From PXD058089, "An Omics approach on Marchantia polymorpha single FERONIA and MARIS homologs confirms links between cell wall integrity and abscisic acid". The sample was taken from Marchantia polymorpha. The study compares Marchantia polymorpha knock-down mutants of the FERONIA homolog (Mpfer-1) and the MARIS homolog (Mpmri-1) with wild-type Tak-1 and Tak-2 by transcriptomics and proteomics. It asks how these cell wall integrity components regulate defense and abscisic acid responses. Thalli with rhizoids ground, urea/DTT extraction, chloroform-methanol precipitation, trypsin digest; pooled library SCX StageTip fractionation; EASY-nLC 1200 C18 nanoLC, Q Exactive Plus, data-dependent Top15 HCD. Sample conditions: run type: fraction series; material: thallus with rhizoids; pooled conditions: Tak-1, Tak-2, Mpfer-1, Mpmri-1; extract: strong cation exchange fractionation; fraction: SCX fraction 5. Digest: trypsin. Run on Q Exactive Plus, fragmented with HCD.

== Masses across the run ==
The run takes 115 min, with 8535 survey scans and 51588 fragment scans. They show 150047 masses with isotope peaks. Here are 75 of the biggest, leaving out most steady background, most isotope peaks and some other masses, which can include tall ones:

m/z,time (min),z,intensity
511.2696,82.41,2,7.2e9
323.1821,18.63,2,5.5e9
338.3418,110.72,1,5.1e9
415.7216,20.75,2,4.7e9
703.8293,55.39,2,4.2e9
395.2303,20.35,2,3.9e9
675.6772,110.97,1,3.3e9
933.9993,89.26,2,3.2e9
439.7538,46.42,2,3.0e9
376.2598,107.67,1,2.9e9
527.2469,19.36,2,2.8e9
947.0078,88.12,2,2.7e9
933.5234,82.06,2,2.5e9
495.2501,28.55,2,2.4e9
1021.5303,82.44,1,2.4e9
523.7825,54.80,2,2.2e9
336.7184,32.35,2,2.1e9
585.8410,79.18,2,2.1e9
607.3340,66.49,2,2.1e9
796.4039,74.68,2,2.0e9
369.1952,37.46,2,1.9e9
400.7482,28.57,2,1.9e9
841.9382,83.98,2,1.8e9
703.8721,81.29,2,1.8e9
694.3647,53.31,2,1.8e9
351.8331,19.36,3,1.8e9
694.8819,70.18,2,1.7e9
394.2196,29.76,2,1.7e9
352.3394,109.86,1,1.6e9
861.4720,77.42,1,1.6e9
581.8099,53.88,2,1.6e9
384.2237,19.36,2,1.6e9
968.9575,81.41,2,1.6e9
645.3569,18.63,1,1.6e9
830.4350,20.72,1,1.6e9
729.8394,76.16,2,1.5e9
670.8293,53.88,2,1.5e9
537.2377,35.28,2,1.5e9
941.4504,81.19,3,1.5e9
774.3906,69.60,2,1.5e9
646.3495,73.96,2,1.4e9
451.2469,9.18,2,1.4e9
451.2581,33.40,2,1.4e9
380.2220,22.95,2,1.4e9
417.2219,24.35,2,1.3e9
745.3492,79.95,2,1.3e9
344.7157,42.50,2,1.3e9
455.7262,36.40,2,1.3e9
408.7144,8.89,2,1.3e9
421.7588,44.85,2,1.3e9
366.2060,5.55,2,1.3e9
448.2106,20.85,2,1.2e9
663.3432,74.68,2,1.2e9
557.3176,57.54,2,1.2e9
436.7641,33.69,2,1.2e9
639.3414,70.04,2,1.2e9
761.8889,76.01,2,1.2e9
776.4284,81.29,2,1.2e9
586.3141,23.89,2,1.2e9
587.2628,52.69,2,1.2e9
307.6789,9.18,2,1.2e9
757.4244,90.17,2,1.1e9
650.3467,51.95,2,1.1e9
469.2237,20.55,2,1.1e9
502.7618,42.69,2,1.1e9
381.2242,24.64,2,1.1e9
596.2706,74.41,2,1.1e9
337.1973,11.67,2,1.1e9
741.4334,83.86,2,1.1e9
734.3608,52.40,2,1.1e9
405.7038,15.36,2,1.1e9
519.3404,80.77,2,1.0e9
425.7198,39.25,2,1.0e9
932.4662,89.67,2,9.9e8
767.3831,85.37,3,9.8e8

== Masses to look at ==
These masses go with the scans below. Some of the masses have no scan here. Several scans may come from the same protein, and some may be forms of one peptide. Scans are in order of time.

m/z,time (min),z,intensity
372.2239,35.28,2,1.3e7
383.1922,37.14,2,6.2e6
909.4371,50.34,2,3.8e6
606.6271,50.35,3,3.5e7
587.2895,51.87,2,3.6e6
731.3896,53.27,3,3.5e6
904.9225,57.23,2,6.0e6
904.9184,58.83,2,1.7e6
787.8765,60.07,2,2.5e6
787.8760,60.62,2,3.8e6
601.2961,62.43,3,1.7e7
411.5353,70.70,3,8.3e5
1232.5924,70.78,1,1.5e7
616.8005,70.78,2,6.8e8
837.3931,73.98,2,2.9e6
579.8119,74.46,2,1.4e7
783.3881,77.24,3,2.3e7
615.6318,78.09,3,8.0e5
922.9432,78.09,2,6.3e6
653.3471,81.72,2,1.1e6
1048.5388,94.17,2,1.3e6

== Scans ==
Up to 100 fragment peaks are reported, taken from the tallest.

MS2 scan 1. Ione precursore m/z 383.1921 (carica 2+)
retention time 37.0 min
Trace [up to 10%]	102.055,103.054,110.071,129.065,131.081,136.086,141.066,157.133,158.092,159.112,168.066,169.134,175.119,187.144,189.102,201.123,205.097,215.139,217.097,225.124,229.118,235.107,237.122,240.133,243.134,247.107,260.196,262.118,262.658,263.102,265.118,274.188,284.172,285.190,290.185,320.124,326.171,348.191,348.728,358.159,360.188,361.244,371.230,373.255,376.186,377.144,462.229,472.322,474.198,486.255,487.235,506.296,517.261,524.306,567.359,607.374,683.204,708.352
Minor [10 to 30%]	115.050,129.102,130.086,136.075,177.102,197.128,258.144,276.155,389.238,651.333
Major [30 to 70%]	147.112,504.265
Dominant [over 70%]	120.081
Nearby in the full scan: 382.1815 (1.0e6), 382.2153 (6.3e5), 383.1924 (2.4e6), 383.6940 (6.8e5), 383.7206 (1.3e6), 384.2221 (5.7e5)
Proposed peptides:
#1 GGFDLEK [99%]
From: Phosphofructokinase domain-containing protein (AXG93_3490s1000, A0A176W396)
Fragment ions: 102.055 is imm. E, 115.050 is b_2, 120.081 is imm. F, 129.102 is y_1-H2O, 130.086 is y_1-NH3, 147.112 is y_1, 177.102 is internal GF-CO, 201.123 is internal DL-CO, 205.097 is internal GF, 215.139 is internal LE-CO, 225.124 is internal LE-H2O, 229.118 is internal DL, 235.107 is internal FD-CO, 243.134 is internal LE, 258.144 is y_2-H2O, 262.118 is b_3, 263.102 is internal FD, 276.155 is y_2, 320.124 is internal GFD, 326.171 is y_5²⁺, 358.159 is internal DLE, 371.230 is y_3-H2O, 376.186 is internal FDL, 377.144 is b_4, 389.238 is y_3, 486.255 is y_4-H2O, 487.235 is y_4-NH3, 504.265 is y_4, 651.333 is y_5, 708.352 is y_6

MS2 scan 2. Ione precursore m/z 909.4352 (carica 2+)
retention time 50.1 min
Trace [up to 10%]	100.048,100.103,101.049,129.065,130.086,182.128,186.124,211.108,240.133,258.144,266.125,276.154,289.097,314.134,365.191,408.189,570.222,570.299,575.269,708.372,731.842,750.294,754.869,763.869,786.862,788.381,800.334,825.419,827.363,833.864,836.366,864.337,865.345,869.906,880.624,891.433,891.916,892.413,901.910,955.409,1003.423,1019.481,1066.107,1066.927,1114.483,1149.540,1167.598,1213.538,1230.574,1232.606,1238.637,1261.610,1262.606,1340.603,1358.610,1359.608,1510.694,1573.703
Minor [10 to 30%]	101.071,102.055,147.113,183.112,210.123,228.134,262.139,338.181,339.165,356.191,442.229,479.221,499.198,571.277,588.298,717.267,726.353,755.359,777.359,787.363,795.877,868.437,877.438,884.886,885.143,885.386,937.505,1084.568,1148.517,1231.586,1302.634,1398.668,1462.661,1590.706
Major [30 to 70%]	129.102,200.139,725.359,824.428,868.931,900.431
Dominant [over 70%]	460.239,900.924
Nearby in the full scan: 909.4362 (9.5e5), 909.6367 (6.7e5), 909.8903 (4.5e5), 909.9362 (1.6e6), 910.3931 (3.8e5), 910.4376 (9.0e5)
Proposed peptides:
#1 QVQC[Carbamidomethyl]AM[Oxidation]FIVHQPTDK [99%]
From: Ribulose bisphosphate carboxylase small subunit, chloroplastic (RBCS, A0A176WD83)
Fragment ions: 101.071 is a_1, 129.102 is y_1-H2O, 130.086 is y_1-NH3, 147.113 is y_1, 200.139 is a_2, 210.123 is b_2-H2O, 211.108 is b_2-NH3, 228.134 is b_2, 262.139 is y_2, 266.125 is internal HQ, 289.097 is internal QC[Carbamidomethyl], 314.134 is internal PTD, 338.181 is b_3-H2O, 339.165 is b_3-NH3, 356.191 is b_3, 365.191 is internal VHQ, 442.229 is y_4-H2O, 460.239 is y_4, 499.198 is b_4-NH3, 571.277 is y_5-NH3, 588.298 is y_5, 717.267 is b_6-NH3, 725.359 is y_6, 731.842 is y_12²⁺, 763.869 is y_13-CH4SO²⁺, 786.862 is y_13-H2O²⁺, 787.363 is y_13-NH3²⁺, 795.877 is y_13²⁺, 824.428 is y_7, 864.337 is b_7-NH3, 877.438 is prec-CH4SO²⁺, 900.431 is prec-H2O²⁺, 900.924 is prec-NH3²⁺, 937.505 is y_8, 1084.568 is y_9, 1213.538 is b_10-NH3, 1230.574 is b_10, 1302.634 is y_11, 1340.603 is b_11-H2O, 1462.661 is y_12, 1573.703 is y_13-NH3

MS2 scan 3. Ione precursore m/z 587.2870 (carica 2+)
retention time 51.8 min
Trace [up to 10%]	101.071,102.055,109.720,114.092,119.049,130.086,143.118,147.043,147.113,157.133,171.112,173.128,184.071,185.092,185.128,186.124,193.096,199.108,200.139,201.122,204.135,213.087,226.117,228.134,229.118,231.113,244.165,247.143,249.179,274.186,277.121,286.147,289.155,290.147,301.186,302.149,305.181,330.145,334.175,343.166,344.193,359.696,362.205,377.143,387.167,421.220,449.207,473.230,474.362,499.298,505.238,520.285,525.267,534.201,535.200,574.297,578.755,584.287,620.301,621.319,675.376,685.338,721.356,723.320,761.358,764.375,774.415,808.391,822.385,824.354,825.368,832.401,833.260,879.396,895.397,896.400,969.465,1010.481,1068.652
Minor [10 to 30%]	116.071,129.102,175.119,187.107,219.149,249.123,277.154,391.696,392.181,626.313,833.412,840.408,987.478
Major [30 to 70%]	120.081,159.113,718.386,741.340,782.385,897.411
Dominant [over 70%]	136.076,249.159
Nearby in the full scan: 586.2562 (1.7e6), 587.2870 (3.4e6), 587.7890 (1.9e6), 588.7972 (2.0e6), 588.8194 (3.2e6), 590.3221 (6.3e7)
Proposed peptides:
#1 YIDPTYM[Oxidation]VR [99%]
From: Phosphofructokinase domain-containing protein (AXG93_3490s1000, A0A176W396)
Fragment ions: 136.076 is imm. Y, 175.119 is y_1, 249.159 is a_2, 274.186 is y_2, 277.154 is b_2, 343.166 is y_5²⁺, 359.696 is y_6-CH4SO²⁺, 391.696 is y_6²⁺, 392.181 is b_3, 421.220 is y_3, 449.207 is y_7²⁺, 520.285 is y_4-CH4SO, 584.287 is y_4, 685.338 is y_5, 718.386 is y_6-CH4SO, 764.375 is y_6-H2O, 782.385 is y_6, 833.412 is y_7-CH4SO, 879.396 is y_7-H2O, 897.411 is y_7, 1010.481 is y_8

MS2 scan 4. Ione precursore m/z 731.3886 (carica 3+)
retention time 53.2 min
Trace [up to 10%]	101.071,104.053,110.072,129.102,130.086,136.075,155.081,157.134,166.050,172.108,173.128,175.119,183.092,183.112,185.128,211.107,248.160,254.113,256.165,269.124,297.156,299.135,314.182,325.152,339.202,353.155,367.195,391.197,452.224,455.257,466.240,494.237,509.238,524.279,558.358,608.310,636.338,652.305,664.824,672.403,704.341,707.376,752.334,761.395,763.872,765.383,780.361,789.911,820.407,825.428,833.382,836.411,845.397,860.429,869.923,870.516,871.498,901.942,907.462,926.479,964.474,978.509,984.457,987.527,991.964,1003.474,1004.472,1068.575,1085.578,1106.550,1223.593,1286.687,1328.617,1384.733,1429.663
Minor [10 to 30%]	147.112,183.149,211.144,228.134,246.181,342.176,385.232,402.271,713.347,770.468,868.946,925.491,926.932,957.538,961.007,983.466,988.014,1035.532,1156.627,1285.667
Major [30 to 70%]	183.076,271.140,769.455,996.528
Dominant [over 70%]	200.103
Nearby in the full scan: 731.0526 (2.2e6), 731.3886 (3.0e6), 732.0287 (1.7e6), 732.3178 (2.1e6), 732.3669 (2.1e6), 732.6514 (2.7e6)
Proposed peptides:
#1 AQAAISAGHVEAQSTPNGVGVVK as its M+1 isotope [99%]
From: Phosphofructokinase domain-containing protein (AXG93_3490s1000, A0A176W396)
Fragment ions: 101.071 is imm. Q, 110.072 is imm. H, 129.102 is y_1-H2O, 130.086 is y_1-NH3, 147.112 is y_1, 157.134 is internal AI-CO, 172.108 is a_2, 173.128 is y_3²⁺, 183.076 is b_2-NH3, 185.128 is internal AI, 200.103 is b_2, 246.181 is y_2, 254.113 is b_3-NH3, 256.165 is internal AAI, 269.124 is internal PNG, 271.140 is b_3, 314.182 is a_4, 325.152 is b_4-NH3, 342.176 is b_4, 353.155 is internal SAGH, 385.232 is y_8²⁺, 402.271 is y_4, 455.257 is b_5, 524.279 is b_6-H2O, 558.358 is y_6, 672.403 is y_7, 707.376 is y_22³⁺, 761.395 is y_15²⁺, 769.455 is y_8, 789.911 is y_16²⁺, 825.428 is y_17²⁺, 860.429 is y_18-NH3²⁺, 868.946 is y_18²⁺, 925.491 is y_19²⁺, 957.538 is y_10, 961.007 is y_20²⁺, 964.474 is b_21-H2O²⁺, 987.527 is y_21-H2O²⁺, 988.014 is y_21-NH3²⁺, 996.528 is y_21²⁺, 1068.575 is y_11-NH3, 1106.550 is b_12, 1156.627 is y_12, 1285.667 is y_13, 1384.733 is y_14

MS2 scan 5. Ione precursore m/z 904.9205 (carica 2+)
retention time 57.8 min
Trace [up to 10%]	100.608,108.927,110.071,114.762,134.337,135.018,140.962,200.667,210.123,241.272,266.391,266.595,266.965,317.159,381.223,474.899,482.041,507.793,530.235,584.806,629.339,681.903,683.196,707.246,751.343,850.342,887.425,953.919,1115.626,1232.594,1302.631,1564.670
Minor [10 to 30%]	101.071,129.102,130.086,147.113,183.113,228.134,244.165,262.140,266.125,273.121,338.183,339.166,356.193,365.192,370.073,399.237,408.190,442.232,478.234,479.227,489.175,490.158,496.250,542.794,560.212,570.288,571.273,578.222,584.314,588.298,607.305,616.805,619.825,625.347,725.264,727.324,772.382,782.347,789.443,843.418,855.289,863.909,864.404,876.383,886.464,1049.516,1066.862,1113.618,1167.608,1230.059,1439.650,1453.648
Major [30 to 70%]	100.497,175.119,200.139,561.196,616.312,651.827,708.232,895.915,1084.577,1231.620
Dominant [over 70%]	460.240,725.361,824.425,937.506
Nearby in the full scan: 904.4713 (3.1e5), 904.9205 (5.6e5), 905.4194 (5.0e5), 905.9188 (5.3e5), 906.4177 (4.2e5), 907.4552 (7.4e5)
Against scan 2, this peptide measures about 9.03 Da lighter. Recurring here: that scan's y_2, y_4, y_5, y_6, y_7, y_8, y_9 and y_11. Moved by the same mass, divided by the ion's charge: scan 2's y_12 to 1453.648, y_12²⁺ to 727.324.
Proposed peptides:
#1 QVQC[Trioxidation]AM[Oxidation]FIVHQPTDK [90%]
From: Ribulose bisphosphate carboxylase small subunit, chloroplastic (RBCS, A0A176WD83)
Fragment ions: 101.071 is a_1, 110.071 is imm. H, 129.102 is y_1-H2O, 130.086 is y_1-NH3, 147.113 is y_1, 200.139 is a_2, 210.123 is b_2-H2O, 228.134 is b_2, 262.140 is y_2, 266.125 is internal HQ, 338.183 is b_3-H2O, 339.166 is b_3-NH3, 356.193 is b_3, 365.192 is internal VHQ, 370.073 is internal C[Trioxidation]AM[Oxidation], 442.232 is y_4-H2O, 460.240 is y_4, 489.175 is b_4-H2O, 490.158 is b_4-NH3, 542.794 is y_9²⁺, 560.212 is b_5-H2O, 561.196 is b_5-NH3, 570.288 is y_5-H2O, 571.273 is y_5-NH3, 578.222 is b_5, 584.314 is y_10-CH4SO²⁺, 588.298 is y_5, 607.305 is y_10-H2O²⁺, 616.312 is y_10²⁺, 619.825 is y_11-CH4SO²⁺, 651.827 is y_11²⁺, 707.246 is b_6-H2O, 708.232 is b_6-NH3, 725.264 is b_6, 725.361 is y_6, 727.324 is y_12²⁺, 782.347 is y_13-H2O²⁺, 824.425 is y_7, 855.289 is b_7-NH3, 895.915 is prec-H2O²⁺, 937.506 is y_8, 1084.577 is y_9, 1167.608 is y_10-CH4SO, 1231.620 is y_10, 1302.631 is y_11, 1453.648 is y_12, 1564.670 is y_13-NH3

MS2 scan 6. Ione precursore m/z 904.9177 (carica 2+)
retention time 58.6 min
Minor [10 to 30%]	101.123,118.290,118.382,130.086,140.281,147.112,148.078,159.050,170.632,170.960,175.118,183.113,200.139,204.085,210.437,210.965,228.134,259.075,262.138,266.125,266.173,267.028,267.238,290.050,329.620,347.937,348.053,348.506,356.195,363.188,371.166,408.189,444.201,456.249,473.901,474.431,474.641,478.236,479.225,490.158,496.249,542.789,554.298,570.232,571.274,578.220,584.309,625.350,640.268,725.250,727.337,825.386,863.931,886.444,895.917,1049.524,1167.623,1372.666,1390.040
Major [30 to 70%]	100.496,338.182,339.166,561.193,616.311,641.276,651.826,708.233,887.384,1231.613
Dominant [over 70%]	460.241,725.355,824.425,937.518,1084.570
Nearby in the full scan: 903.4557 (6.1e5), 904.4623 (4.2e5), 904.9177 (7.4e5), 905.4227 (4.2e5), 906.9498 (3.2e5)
Same precursor as scan 5. Recurring here: scan 5's y_7, y_8, y_9, y_9²⁺, y_10, y_10²⁺, y_11²⁺ and y_12²⁺.
Proposed peptides:
#1 QVQC[Trioxidation]AM[Oxidation]FIVHQPTDK [90%]
From: Ribulose bisphosphate carboxylase small subunit, chloroplastic (RBCS, A0A176WD83)
Fragment ions: 130.086 is y_1-NH3, 147.112 is y_1, 200.139 is a_2, 228.134 is b_2, 262.138 is y_2, 266.125 is internal HQ, 338.182 is b_3-H2O, 339.166 is b_3-NH3, 356.195 is b_3, 363.188 is y_3, 460.241 is y_4, 490.158 is b_4-NH3, 542.789 is y_9²⁺, 561.193 is b_5-NH3, 571.274 is y_5-NH3, 578.220 is b_5, 584.309 is y_10-CH4SO²⁺, 616.311 is y_10²⁺, 651.826 is y_11²⁺, 708.233 is b_6-NH3, 725.250 is b_6, 725.355 is y_6, 727.337 is y_12²⁺, 824.425 is y_7, 895.917 is prec-H2O²⁺, 937.518 is y_8, 1084.570 is y_9, 1231.613 is y_10

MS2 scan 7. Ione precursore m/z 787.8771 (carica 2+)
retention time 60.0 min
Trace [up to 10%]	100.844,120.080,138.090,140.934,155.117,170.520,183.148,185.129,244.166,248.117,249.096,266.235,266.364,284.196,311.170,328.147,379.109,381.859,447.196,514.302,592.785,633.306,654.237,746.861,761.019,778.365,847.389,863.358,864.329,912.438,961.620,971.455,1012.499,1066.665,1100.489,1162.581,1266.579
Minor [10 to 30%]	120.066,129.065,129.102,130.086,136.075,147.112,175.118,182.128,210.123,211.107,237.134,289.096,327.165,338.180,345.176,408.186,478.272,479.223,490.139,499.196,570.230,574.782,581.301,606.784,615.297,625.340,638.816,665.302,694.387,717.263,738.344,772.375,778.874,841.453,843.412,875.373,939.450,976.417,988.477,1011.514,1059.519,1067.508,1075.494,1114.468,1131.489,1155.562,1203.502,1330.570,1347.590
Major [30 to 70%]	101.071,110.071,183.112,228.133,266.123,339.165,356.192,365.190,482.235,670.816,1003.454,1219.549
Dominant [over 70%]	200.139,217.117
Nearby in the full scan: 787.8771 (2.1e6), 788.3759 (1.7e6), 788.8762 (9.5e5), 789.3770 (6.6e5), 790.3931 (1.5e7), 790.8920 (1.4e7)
Compared with scan 2, the neutral mass is about 243.12 Da lighter. Shared peaks include scan 2's b_2 and b_3. Moved by the same mass: scan 2's y_4 to 217.117 (y_2 here), y_5 to 345.176 (y_3 here), y_6 to 482.235 (y_4 here), y_7 to 581.301 (y_5 here), y_8 to 694.387 (y_6 here).
Proposed peptides:
#1 QVQC[Carbamidomethyl]AM[Oxidation]FIVHQPT [99%]
From: Ribulose bisphosphate carboxylase small subunit, chloroplastic (RBCS, A0A176WD83)
Fragment ions: 101.071 is a_1, 110.071 is imm. H, 120.066 is y_1, 120.080 is imm. F, 200.139 is a_2, 210.123 is b_2-H2O, 211.107 is b_2-NH3, 217.117 is y_2, 228.133 is b_2, 237.134 is internal VH, 266.123 is internal HQ, 289.096 is internal QC[Carbamidomethyl], 327.165 is y_3-H2O, 328.147 is y_3-NH3, 338.180 is b_3-H2O, 339.165 is b_3-NH3, 345.176 is y_3, 356.192 is b_3, 365.190 is internal VHQ, 379.109 is internal C[Carbamidomethyl]AM[Oxidation], 478.272 is internal IVHQ, 482.235 is y_4, 499.196 is b_4-NH3, 570.230 is b_5-NH3, 581.301 is y_5, 606.784 is b_10-H2O²⁺, 665.302 is y_11-H2O²⁺, 670.816 is b_11-H2O²⁺, 694.387 is y_6, 717.263 is b_6-NH3, 778.874 is prec-H2O²⁺, 841.453 is y_7, 863.358 is b_7-H2O, 864.329 is b_7-NH3, 971.455 is y_8-NH3, 988.477 is y_8, 1059.519 is y_9, 1075.494 is b_9-H2O, 1155.562 is y_10-CH4SO, 1219.549 is y_10

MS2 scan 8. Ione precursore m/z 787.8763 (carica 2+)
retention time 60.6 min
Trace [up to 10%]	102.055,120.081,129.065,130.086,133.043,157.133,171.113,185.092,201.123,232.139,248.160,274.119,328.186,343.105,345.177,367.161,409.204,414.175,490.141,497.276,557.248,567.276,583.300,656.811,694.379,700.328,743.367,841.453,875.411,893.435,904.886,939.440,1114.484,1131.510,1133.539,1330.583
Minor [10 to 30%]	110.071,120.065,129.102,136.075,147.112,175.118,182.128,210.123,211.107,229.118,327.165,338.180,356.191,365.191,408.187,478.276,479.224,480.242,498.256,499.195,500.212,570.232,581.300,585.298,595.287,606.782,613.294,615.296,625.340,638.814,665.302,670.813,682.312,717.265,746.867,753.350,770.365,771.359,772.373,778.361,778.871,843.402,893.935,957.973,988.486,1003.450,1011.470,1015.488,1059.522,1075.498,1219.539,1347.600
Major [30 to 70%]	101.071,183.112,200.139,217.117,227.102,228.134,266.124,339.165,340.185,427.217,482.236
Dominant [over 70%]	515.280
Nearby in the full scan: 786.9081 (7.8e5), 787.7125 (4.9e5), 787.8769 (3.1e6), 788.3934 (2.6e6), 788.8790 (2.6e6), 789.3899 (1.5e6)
Same precursor as scan 7. Recurring here: scan 7's y_3, y_4, y_5, y_6, y_7, y_8, y_9 and y_10.
Proposed peptides:
#1 QVQC[Carbamidomethyl]AM[Oxidation]FIVHQPT [99%]
From: Ribulose bisphosphate carboxylase small subunit, chloroplastic (RBCS, A0A176WD83)
Fragment ions: 101.071 is a_1, 102.055 is y_1-H2O, 110.071 is imm. H, 120.065 is y_1, 120.081 is imm. F, 133.043 is imm. C(cam), 200.139 is a_2, 210.123 is b_2-H2O, 211.107 is b_2-NH3, 217.117 is y_2, 228.134 is b_2, 327.165 is y_3-H2O, 338.180 is b_3-H2O, 339.165 is b_3-NH3, 345.177 is y_3, 356.191 is b_3, 365.191 is internal VHQ, 478.276 is internal IVHQ, 482.236 is y_4, 499.195 is b_4-NH3, 570.232 is b_5-NH3, 581.300 is y_5, 606.782 is b_10-H2O²⁺, 665.302 is y_11-H2O²⁺, 670.813 is b_11-H2O²⁺, 694.379 is y_6, 717.265 is b_6-NH3, 778.871 is prec-H2O²⁺, 841.453 is y_7, 988.486 is y_8, 1059.522 is y_9, 1075.498 is b_9-H2O, 1219.539 is y_10, 1330.583 is y_11-NH3, 1347.600 is y_11

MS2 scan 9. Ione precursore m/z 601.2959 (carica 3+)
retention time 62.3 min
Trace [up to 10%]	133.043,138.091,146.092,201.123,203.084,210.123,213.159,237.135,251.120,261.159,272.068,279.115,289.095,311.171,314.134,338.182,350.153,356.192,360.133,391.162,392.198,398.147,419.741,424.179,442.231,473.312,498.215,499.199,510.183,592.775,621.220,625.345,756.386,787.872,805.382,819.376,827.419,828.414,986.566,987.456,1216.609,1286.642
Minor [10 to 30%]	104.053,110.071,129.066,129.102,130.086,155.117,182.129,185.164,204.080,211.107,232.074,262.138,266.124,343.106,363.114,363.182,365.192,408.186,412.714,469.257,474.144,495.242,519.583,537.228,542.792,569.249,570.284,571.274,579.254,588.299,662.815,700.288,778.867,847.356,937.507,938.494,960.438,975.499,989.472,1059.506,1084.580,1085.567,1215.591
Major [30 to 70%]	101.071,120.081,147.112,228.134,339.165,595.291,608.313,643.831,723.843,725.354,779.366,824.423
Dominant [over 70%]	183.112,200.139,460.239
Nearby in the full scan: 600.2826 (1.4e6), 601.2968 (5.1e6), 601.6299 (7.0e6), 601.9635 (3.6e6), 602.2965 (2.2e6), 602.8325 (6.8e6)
Relative to scan 2, this peptide measures about 15.99 Da lighter. Shared peaks include scan 2's y_1, y_2, y_4, y_5, y_6, y_7, y_8 and y_9. Moved by the same mass, divided by the ion's charge: scan 2's y_11 to 1286.642, y_12²⁺ to 723.843, y_13²⁺ to 787.872.
Proposed peptides:
#1 QVQC[Carbamidomethyl]AMFIVHQPTDK [99%]
From: Ribulose bisphosphate carboxylase small subunit, chloroplastic (RBCS, A0A176WD83)
Fragment ions: 101.071 is a_1, 104.053 is imm. M, 110.071 is imm. H, 120.081 is imm. F, 129.102 is y_1-H2O, 130.086 is y_1-NH3, 133.043 is imm. C(cam), 147.112 is y_1, 185.164 is internal IV-CO, 200.139 is a_2, 203.084 is internal AM, 204.080 is internal C[Carbamidomethyl]A-CO, 210.123 is b_2-H2O, 211.107 is b_2-NH3, 213.159 is internal IV, 228.134 is b_2, 232.074 is internal C[Carbamidomethyl]A, 237.135 is internal VH, 251.120 is internal MF-CO, 261.159 is internal FI, 262.138 is y_2, 266.124 is internal HQ, 279.115 is internal MF, 289.095 is internal QC[Carbamidomethyl], 314.134 is internal PTD, 338.182 is b_3-H2O, 339.165 is b_3-NH3, 350.153 is internal AMF, 356.192 is b_3, 360.133 is internal QC[Carbamidomethyl]A, 363.114 is internal C[Carbamidomethyl]AM, 363.182 is y_3, 365.192 is internal VHQ, 392.198 is internal MFI, 412.714 is y_7²⁺, 442.231 is y_4-H2O, 460.239 is y_4, 469.257 is y_8²⁺, 498.215 is b_4-H2O, 499.199 is b_4-NH3, 510.183 is internal C[Carbamidomethyl]AMF, 542.792 is y_9²⁺, 569.249 is b_5-H2O, 570.284 is y_5-H2O, 571.274 is y_5-NH3, 588.299 is y_5, 595.291 is prec-H2O³⁺, 608.313 is y_10²⁺, 643.831 is y_11²⁺, 662.815 is b_11-H2O²⁺, 700.288 is b_6-H2O, 723.843 is y_12²⁺, 725.354 is y_6, 778.867 is y_13-H2O²⁺, 779.366 is y_13-NH3²⁺, 787.872 is y_13²⁺, 819.376 is b_14-H2O²⁺, 824.423 is y_7, 847.356 is b_7-H2O, 937.507 is y_8, 960.438 is b_8-H2O, 1059.506 is b_9-H2O, 1084.580 is y_9, 1286.642 is y_11

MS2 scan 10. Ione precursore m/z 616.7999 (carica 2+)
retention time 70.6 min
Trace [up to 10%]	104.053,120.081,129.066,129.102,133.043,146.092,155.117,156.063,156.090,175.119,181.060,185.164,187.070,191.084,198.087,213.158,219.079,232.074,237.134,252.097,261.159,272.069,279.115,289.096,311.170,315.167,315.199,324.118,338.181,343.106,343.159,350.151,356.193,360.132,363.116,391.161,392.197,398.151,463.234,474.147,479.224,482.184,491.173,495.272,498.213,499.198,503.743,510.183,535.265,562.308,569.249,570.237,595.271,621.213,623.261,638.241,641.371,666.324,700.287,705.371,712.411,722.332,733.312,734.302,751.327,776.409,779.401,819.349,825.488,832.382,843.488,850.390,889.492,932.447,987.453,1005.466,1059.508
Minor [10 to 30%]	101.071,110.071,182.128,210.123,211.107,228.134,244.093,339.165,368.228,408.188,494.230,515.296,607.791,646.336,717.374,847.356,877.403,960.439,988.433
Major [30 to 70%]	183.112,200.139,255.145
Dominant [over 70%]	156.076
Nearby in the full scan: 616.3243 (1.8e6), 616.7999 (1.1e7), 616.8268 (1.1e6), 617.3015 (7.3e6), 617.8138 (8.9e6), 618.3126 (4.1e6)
Relative to scan 9, this peptide measures about 569.28 Da lighter. Shared peaks include scan 9's b_2 and b_3. Moved by the same mass: that scan's y_6 to 156.076 (y_1 here), y_7 to 255.145 (y_2 here), y_8 to 368.228 (y_3 here), y_9 to 515.296 (y_4 here), y_11 to 717.374 (y_6 here).
Proposed peptides:
#1 QVQC[Carbamidomethyl]AMFIVH [99%]
From: Ribulose bisphosphate carboxylase small subunit, chloroplastic (RBCS, A0A176WD83)
Fragment ions: 101.071 is a_1, 104.053 is imm. M, 110.071 is imm. H, 120.081 is imm. F, 133.043 is imm. C(cam), 156.076 is y_1, 185.164 is internal IV-CO, 200.139 is a_2, 210.123 is b_2-H2O, 211.107 is b_2-NH3, 213.158 is internal IV, 228.134 is b_2, 232.074 is internal C[Carbamidomethyl]A, 237.134 is y_2-H2O, 255.145 is y_2, 261.159 is internal FI, 279.115 is internal MF, 289.096 is internal QC[Carbamidomethyl], 338.181 is b_3-H2O, 339.165 is b_3-NH3, 350.151 is internal AMF, 356.193 is b_3, 360.132 is internal QC[Carbamidomethyl]A, 363.116 is internal C[Carbamidomethyl]AM, 368.228 is y_3, 392.197 is internal MFI, 463.234 is internal AMFI, 491.173 is internal QC[Carbamidomethyl]AM, 498.213 is b_4-H2O, 499.198 is b_4-NH3, 510.183 is internal C[Carbamidomethyl]AMF, 515.296 is y_4, 569.249 is b_5-H2O, 570.237 is b_5-NH3, 607.791 is prec-H2O²⁺, 646.336 is y_5, 700.287 is b_6-H2O, 717.374 is y_6, 847.356 is b_7-H2O, 877.403 is y_7, 960.439 is b_8-H2O, 988.433 is y_8-NH3, 1005.466 is y_8, 1059.508 is b_9-H2O

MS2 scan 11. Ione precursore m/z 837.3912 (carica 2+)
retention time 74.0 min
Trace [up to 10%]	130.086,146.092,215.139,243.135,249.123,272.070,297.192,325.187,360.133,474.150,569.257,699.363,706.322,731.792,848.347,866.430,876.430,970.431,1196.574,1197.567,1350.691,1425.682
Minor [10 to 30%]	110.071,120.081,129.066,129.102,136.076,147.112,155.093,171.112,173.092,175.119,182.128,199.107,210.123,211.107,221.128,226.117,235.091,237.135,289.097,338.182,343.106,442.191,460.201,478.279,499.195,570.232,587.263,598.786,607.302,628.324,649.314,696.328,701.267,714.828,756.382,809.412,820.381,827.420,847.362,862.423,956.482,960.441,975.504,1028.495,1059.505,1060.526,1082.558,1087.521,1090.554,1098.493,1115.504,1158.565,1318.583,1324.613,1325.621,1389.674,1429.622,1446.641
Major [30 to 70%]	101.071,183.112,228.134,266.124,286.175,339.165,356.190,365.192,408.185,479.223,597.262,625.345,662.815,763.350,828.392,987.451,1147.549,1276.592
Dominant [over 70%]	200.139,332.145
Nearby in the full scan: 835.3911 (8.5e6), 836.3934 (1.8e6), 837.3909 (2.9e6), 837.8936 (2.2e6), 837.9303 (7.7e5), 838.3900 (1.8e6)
Compared with scan 9, this peptide measures about 128.10 Da lighter. The peaks in common include scan 9's b_2 and b_3. Moved by the same mass: that scan's y_3 to 235.091 (y_2 here), y_4 to 332.145 (y_3 here), y_5 to 460.201 (y_4 here), y_6 to 597.262 (y_5 here), y_7 to 696.328 (y_6 here).
Proposed peptides:
#1 QVQC[Carbamidomethyl]AMFIVHQPTD [99%]
From: Ribulose bisphosphate carboxylase small subunit, chloroplastic (RBCS, A0A176WD83)
Fragment ions: 101.071 is a_1, 110.071 is imm. H, 120.081 is imm. F, 171.112 is internal PT-CO, 199.107 is internal PT, 200.139 is a_2, 210.123 is b_2-H2O, 211.107 is b_2-NH3, 226.117 is internal QP, 228.134 is b_2, 235.091 is y_2, 237.135 is internal VH, 266.124 is internal HQ, 289.097 is internal QC[Carbamidomethyl], 332.145 is y_3, 338.182 is b_3-H2O, 339.165 is b_3-NH3, 356.190 is b_3, 360.133 is internal QC[Carbamidomethyl]A, 365.192 is internal VHQ, 442.191 is y_4-H2O, 460.201 is y_4, 478.279 is internal IVHQ, 499.195 is b_4-NH3, 570.232 is b_5-NH3, 587.263 is b_5, 597.262 is y_5, 598.786 is b_10-H2O²⁺, 662.815 is b_11-H2O²⁺, 696.328 is y_6, 701.267 is b_6-NH3, 714.828 is y_12-H2O²⁺, 809.412 is y_7, 828.392 is prec-H2O²⁺, 847.362 is b_7-H2O, 848.347 is b_7-NH3, 956.482 is y_8, 960.441 is b_8-H2O, 1059.505 is b_9-H2O, 1087.521 is y_9, 1158.565 is y_10, 1196.574 is b_10-H2O, 1197.567 is b_10-H2O 13C, 1318.583 is y_11, 1324.613 is b_11-H2O, 1325.621 is b_11-NH3, 1429.622 is y_12-NH3, 1446.641 is y_12

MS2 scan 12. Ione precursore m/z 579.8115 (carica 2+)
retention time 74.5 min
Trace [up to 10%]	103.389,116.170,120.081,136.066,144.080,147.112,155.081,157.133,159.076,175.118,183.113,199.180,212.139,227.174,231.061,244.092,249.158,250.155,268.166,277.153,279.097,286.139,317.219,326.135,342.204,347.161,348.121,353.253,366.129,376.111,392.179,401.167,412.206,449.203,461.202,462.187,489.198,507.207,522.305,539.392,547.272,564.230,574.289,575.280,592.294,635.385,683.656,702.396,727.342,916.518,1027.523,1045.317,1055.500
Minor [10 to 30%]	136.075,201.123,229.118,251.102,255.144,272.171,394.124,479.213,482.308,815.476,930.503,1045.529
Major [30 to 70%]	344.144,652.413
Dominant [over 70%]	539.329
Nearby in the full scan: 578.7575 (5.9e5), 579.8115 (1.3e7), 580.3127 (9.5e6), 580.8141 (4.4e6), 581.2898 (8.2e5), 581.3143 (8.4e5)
Proposed peptides:
#1 LDDYLGPLPR [99%]
From: Phosphofructokinase domain-containing protein (AXG93_3490s1000, A0A176W396)
Fragment ions: 136.075 is imm. Y, 155.081 is internal GP, 175.118 is y_1, 201.123 is a_2, 229.118 is b_2, 231.061 is internal DD, 249.158 is internal YL-CO, 251.102 is internal DY-CO, 255.144 is y_2-NH3, 268.166 is internal LGP, 272.171 is y_2, 277.153 is internal YL, 279.097 is internal DY, 326.135 is b_3-H2O, 344.144 is b_3, 392.179 is internal DYL, 394.124 is internal DDY, 449.203 is internal DYLG, 479.213 is a_4, 482.308 is y_4, 489.198 is b_4-H2O, 507.207 is b_4, 522.305 is y_5-NH3, 539.329 is y_5, 635.385 is y_6-NH3, 652.413 is y_6, 815.476 is y_7, 930.503 is y_8, 1027.523 is y_9-H2O, 1045.529 is y_9

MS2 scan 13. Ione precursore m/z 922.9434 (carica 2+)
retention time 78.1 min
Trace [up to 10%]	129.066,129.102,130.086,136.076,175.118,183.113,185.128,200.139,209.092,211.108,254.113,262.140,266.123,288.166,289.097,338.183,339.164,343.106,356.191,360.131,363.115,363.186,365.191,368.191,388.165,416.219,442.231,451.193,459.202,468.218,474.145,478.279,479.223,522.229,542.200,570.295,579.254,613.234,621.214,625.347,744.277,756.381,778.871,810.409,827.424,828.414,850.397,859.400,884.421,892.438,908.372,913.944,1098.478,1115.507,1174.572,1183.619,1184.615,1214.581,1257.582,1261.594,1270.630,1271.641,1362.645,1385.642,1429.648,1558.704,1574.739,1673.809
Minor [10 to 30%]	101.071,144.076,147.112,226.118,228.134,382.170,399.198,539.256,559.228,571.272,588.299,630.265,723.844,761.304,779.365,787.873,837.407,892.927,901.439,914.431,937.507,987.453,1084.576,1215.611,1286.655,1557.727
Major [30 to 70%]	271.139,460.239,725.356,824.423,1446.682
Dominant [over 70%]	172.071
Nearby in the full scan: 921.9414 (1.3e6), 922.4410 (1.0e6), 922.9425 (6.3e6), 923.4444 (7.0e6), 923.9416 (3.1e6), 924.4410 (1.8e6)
Against scan 9, the neutral mass is about 43.01 Da heavier. The peaks in common include scan 9's y_5, y_6, y_7, y_8, y_9, y_11, y_12²⁺ and y_13²⁺. Moved by the same mass: scan 9's b_2 to 271.139, b_3 to 399.198.
Proposed peptides:
#1 [Carbamyl]-QVQC[Carbamidomethyl]AMFIVHQPTDK [90%]
From: Ribulose bisphosphate carboxylase small subunit, chloroplastic (RBCS, A0A176WD83)
Fragment ions: 101.071 is imm. Q, 129.102 is y_1-H2O, 130.086 is y_1-NH3, 144.076 is a_1, 147.112 is y_1, 172.071 is b_1, 200.139 is internal VQ-CO, 226.118 is internal QP, 228.134 is internal VQ, 254.113 is b_2-NH3, 262.140 is y_2, 266.123 is internal HQ, 271.139 is b_2, 289.097 is internal QC[Carbamidomethyl], 360.131 is internal QC[Carbamidomethyl]A, 363.115 is internal C[Carbamidomethyl]AM, 363.186 is y_3, 365.191 is internal VHQ, 382.170 is b_3-NH3, 388.165 is internal VQC[Carbamidomethyl], 399.198 is b_3, 442.231 is y_4-H2O, 459.202 is internal VQC[Carbamidomethyl]A, 460.239 is y_4, 478.279 is internal IVHQ, 542.200 is b_4-NH3, 559.228 is b_4, 571.272 is y_5-NH3, 588.299 is y_5, 613.234 is b_5-NH3, 630.265 is b_5, 723.844 is y_12²⁺, 725.356 is y_6, 744.277 is b_6-NH3, 761.304 is b_6, 778.871 is y_13-H2O²⁺, 779.365 is y_13-NH3²⁺, 787.873 is y_13²⁺, 824.423 is y_7, 837.407 is y_14²⁺, 908.372 is b_7, 914.431 is prec-NH3²⁺, 937.507 is y_8, 1084.576 is y_9, 1215.611 is y_10, 1257.582 is b_10, 1286.655 is y_11, 1385.642 is b_11, 1429.648 is y_12-NH3, 1446.682 is y_12, 1557.727 is y_13-NH3, 1574.739 is y_13, 1673.809 is y_14

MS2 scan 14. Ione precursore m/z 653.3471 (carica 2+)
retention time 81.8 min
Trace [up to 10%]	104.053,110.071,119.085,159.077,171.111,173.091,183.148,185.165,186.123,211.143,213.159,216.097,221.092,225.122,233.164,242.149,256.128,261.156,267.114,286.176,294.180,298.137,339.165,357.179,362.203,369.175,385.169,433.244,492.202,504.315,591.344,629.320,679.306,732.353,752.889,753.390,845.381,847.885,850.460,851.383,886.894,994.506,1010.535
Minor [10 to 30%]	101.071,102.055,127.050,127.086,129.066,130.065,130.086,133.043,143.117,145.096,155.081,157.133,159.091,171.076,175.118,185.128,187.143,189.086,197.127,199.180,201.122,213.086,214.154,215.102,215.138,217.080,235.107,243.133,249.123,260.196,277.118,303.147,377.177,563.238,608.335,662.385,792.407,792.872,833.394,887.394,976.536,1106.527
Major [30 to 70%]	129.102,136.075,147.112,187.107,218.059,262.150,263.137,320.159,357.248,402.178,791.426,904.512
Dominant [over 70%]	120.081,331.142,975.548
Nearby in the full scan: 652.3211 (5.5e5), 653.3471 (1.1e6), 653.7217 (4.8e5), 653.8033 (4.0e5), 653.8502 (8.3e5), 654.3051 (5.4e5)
Proposed peptides:
#1 C[Carbamidomethyl]GIAIEASFPIK [99%]
From: Granulins domain-containing protein (AXG93_492s1080, A0A176W4Y3)
Fragment ions: 102.055 is imm. E, 120.081 is imm. F, 129.102 is y_1-H2O, 130.086 is y_1-NH3, 133.043 is a_1, 147.112 is y_1, 218.059 is b_2, 242.149 is internal GIA, 260.196 is y_2, 303.147 is a_3, 331.142 is b_3, 357.248 is y_3, 402.178 is b_4, 504.315 is y_4, 591.344 is y_5, 662.385 is y_6, 791.426 is y_7, 904.512 is y_8, 975.548 is y_9

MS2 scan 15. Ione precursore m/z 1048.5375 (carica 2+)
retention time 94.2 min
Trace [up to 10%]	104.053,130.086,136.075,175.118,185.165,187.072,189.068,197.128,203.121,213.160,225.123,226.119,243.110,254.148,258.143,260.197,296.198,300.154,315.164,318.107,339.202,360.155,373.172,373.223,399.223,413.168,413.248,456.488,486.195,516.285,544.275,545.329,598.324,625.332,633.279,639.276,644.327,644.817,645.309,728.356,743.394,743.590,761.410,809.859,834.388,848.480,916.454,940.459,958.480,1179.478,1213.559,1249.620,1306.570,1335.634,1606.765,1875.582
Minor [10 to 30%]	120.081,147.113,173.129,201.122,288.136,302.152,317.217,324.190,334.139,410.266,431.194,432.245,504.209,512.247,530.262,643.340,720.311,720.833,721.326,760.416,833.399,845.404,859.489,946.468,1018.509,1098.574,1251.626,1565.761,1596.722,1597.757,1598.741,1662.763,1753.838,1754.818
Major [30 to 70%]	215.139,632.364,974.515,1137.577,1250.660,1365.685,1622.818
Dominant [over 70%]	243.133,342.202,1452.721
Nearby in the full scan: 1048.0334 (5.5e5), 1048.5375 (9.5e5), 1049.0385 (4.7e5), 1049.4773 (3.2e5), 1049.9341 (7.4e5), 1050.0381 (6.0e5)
Proposed peptides:
#1 ELVMGLSDLYDVQSIDGIK as its M+1 isotope [99%]
From: Phosphofructokinase domain-containing protein (AXG93_3490s1000, A0A176W396)
Fragment ions: 104.053 is imm. M, 130.086 is y_1-NH3, 136.075 is imm. Y, 147.113 is y_1, 173.129 is internal LS-CO, 185.165 is internal LV-CO, 189.068 is internal MG, 201.122 is internal LS, 213.160 is internal LV, 215.139 is a_2, 225.123 is b_2-H2O, 243.133 is b_2, 258.143 is internal GLS, 260.197 is y_2, 288.136 is internal VMG, 302.152 is internal MGL, 315.164 is internal VQS, 317.217 is y_3, 324.190 is b_3-H2O, 342.202 is b_3, 373.172 is internal GLSD, 399.223 is internal IDGI, 432.245 is y_4, 512.247 is b_5-H2O, 530.262 is b_5, 545.329 is y_5, 625.332 is b_6-H2O, 632.364 is y_6, 643.340 is b_6, 743.394 is y_7-NH3, 760.416 is y_7, 845.404 is b_8, 859.489 is y_8, 958.480 is b_9, 974.515 is y_9, 1137.577 is y_10, 1250.660 is y_11, 1335.634 is b_12, 1365.685 is y_12, 1452.721 is y_13, 1622.818 is y_15

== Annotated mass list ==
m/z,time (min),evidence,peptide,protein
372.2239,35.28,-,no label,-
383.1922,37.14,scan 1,GGFDLEK,Phosphofructokinase domain-containing protein (A0A176W396)
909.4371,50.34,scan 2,QVQC[Carbamidomethyl]AM[Oxidation]FIVHQPTDK,RBCS
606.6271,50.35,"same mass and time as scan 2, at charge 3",QVQC[Carbamidomethyl]AM[Oxidation]FIVHQPTDK,RBCS
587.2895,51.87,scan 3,YIDPTYM[Oxidation]VR,Phosphofructokinase domain-containing protein (A0A176W396)
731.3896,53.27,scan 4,AQAAISAGHVEAQSTPNGVGVVK as its M+1 isotope,Phosphofructokinase domain-containing protein (A0A176W396)
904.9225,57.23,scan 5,QVQC[Trioxidation]AM[Oxidation]FIVHQPTDK,RBCS
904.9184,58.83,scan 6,QVQC[Trioxidation]AM[Oxidation]FIVHQPTDK,RBCS
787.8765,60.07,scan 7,QVQC[Carbamidomethyl]AM[Oxidation]FIVHQPT,RBCS
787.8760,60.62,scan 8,QVQC[Carbamidomethyl]AM[Oxidation]FIVHQPT,RBCS
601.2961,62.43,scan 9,QVQC[Carbamidomethyl]AMFIVHQPTDK,RBCS
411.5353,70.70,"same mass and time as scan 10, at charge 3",QVQC[Carbamidomethyl]AMFIVH,RBCS
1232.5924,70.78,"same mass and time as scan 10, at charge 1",QVQC[Carbamidomethyl]AMFIVH,RBCS
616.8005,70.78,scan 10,QVQC[Carbamidomethyl]AMFIVH,RBCS
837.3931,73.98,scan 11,QVQC[Carbamidomethyl]AMFIVHQPTD,RBCS
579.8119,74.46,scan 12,LDDYLGPLPR,Phosphofructokinase domain-containing protein (A0A176W396)
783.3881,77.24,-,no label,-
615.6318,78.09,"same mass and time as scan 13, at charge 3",[Carbamyl]-QVQC[Carbamidomethyl]AMFIVHQPTDK,RBCS
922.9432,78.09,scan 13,[Carbamyl]-QVQC[Carbamidomethyl]AMFIVHQPTDK,RBCS
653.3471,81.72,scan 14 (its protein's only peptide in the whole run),C[Carbamidomethyl]GIAIEASFPIK,Granulins domain-containing protein (A0A176W4Y3) (rests on one peptide)
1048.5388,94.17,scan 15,ELVMGLSDLYDVQSIDGIK as its M+1 isotope,Phosphofructokinase domain-containing protein (A0A176W396)

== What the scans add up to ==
- Scans 1, 3, 4, 12 and 15: 5 peptides of Phosphofructokinase domain-containing protein (AXG93_3490s1000, A0A176W396). These scans cover residues 102-111, 189-207, 242-248, 316-338 and 447-455 of its 560 residues.
- Scans 2, 5, 6, 7, 8, 9, 10, 11 and 13: 4 peptides of Ribulose bisphosphate carboxylase small subunit, chloroplastic (RBCS, A0A176WD83). These scans cover residues 168-182 of its 182 residues.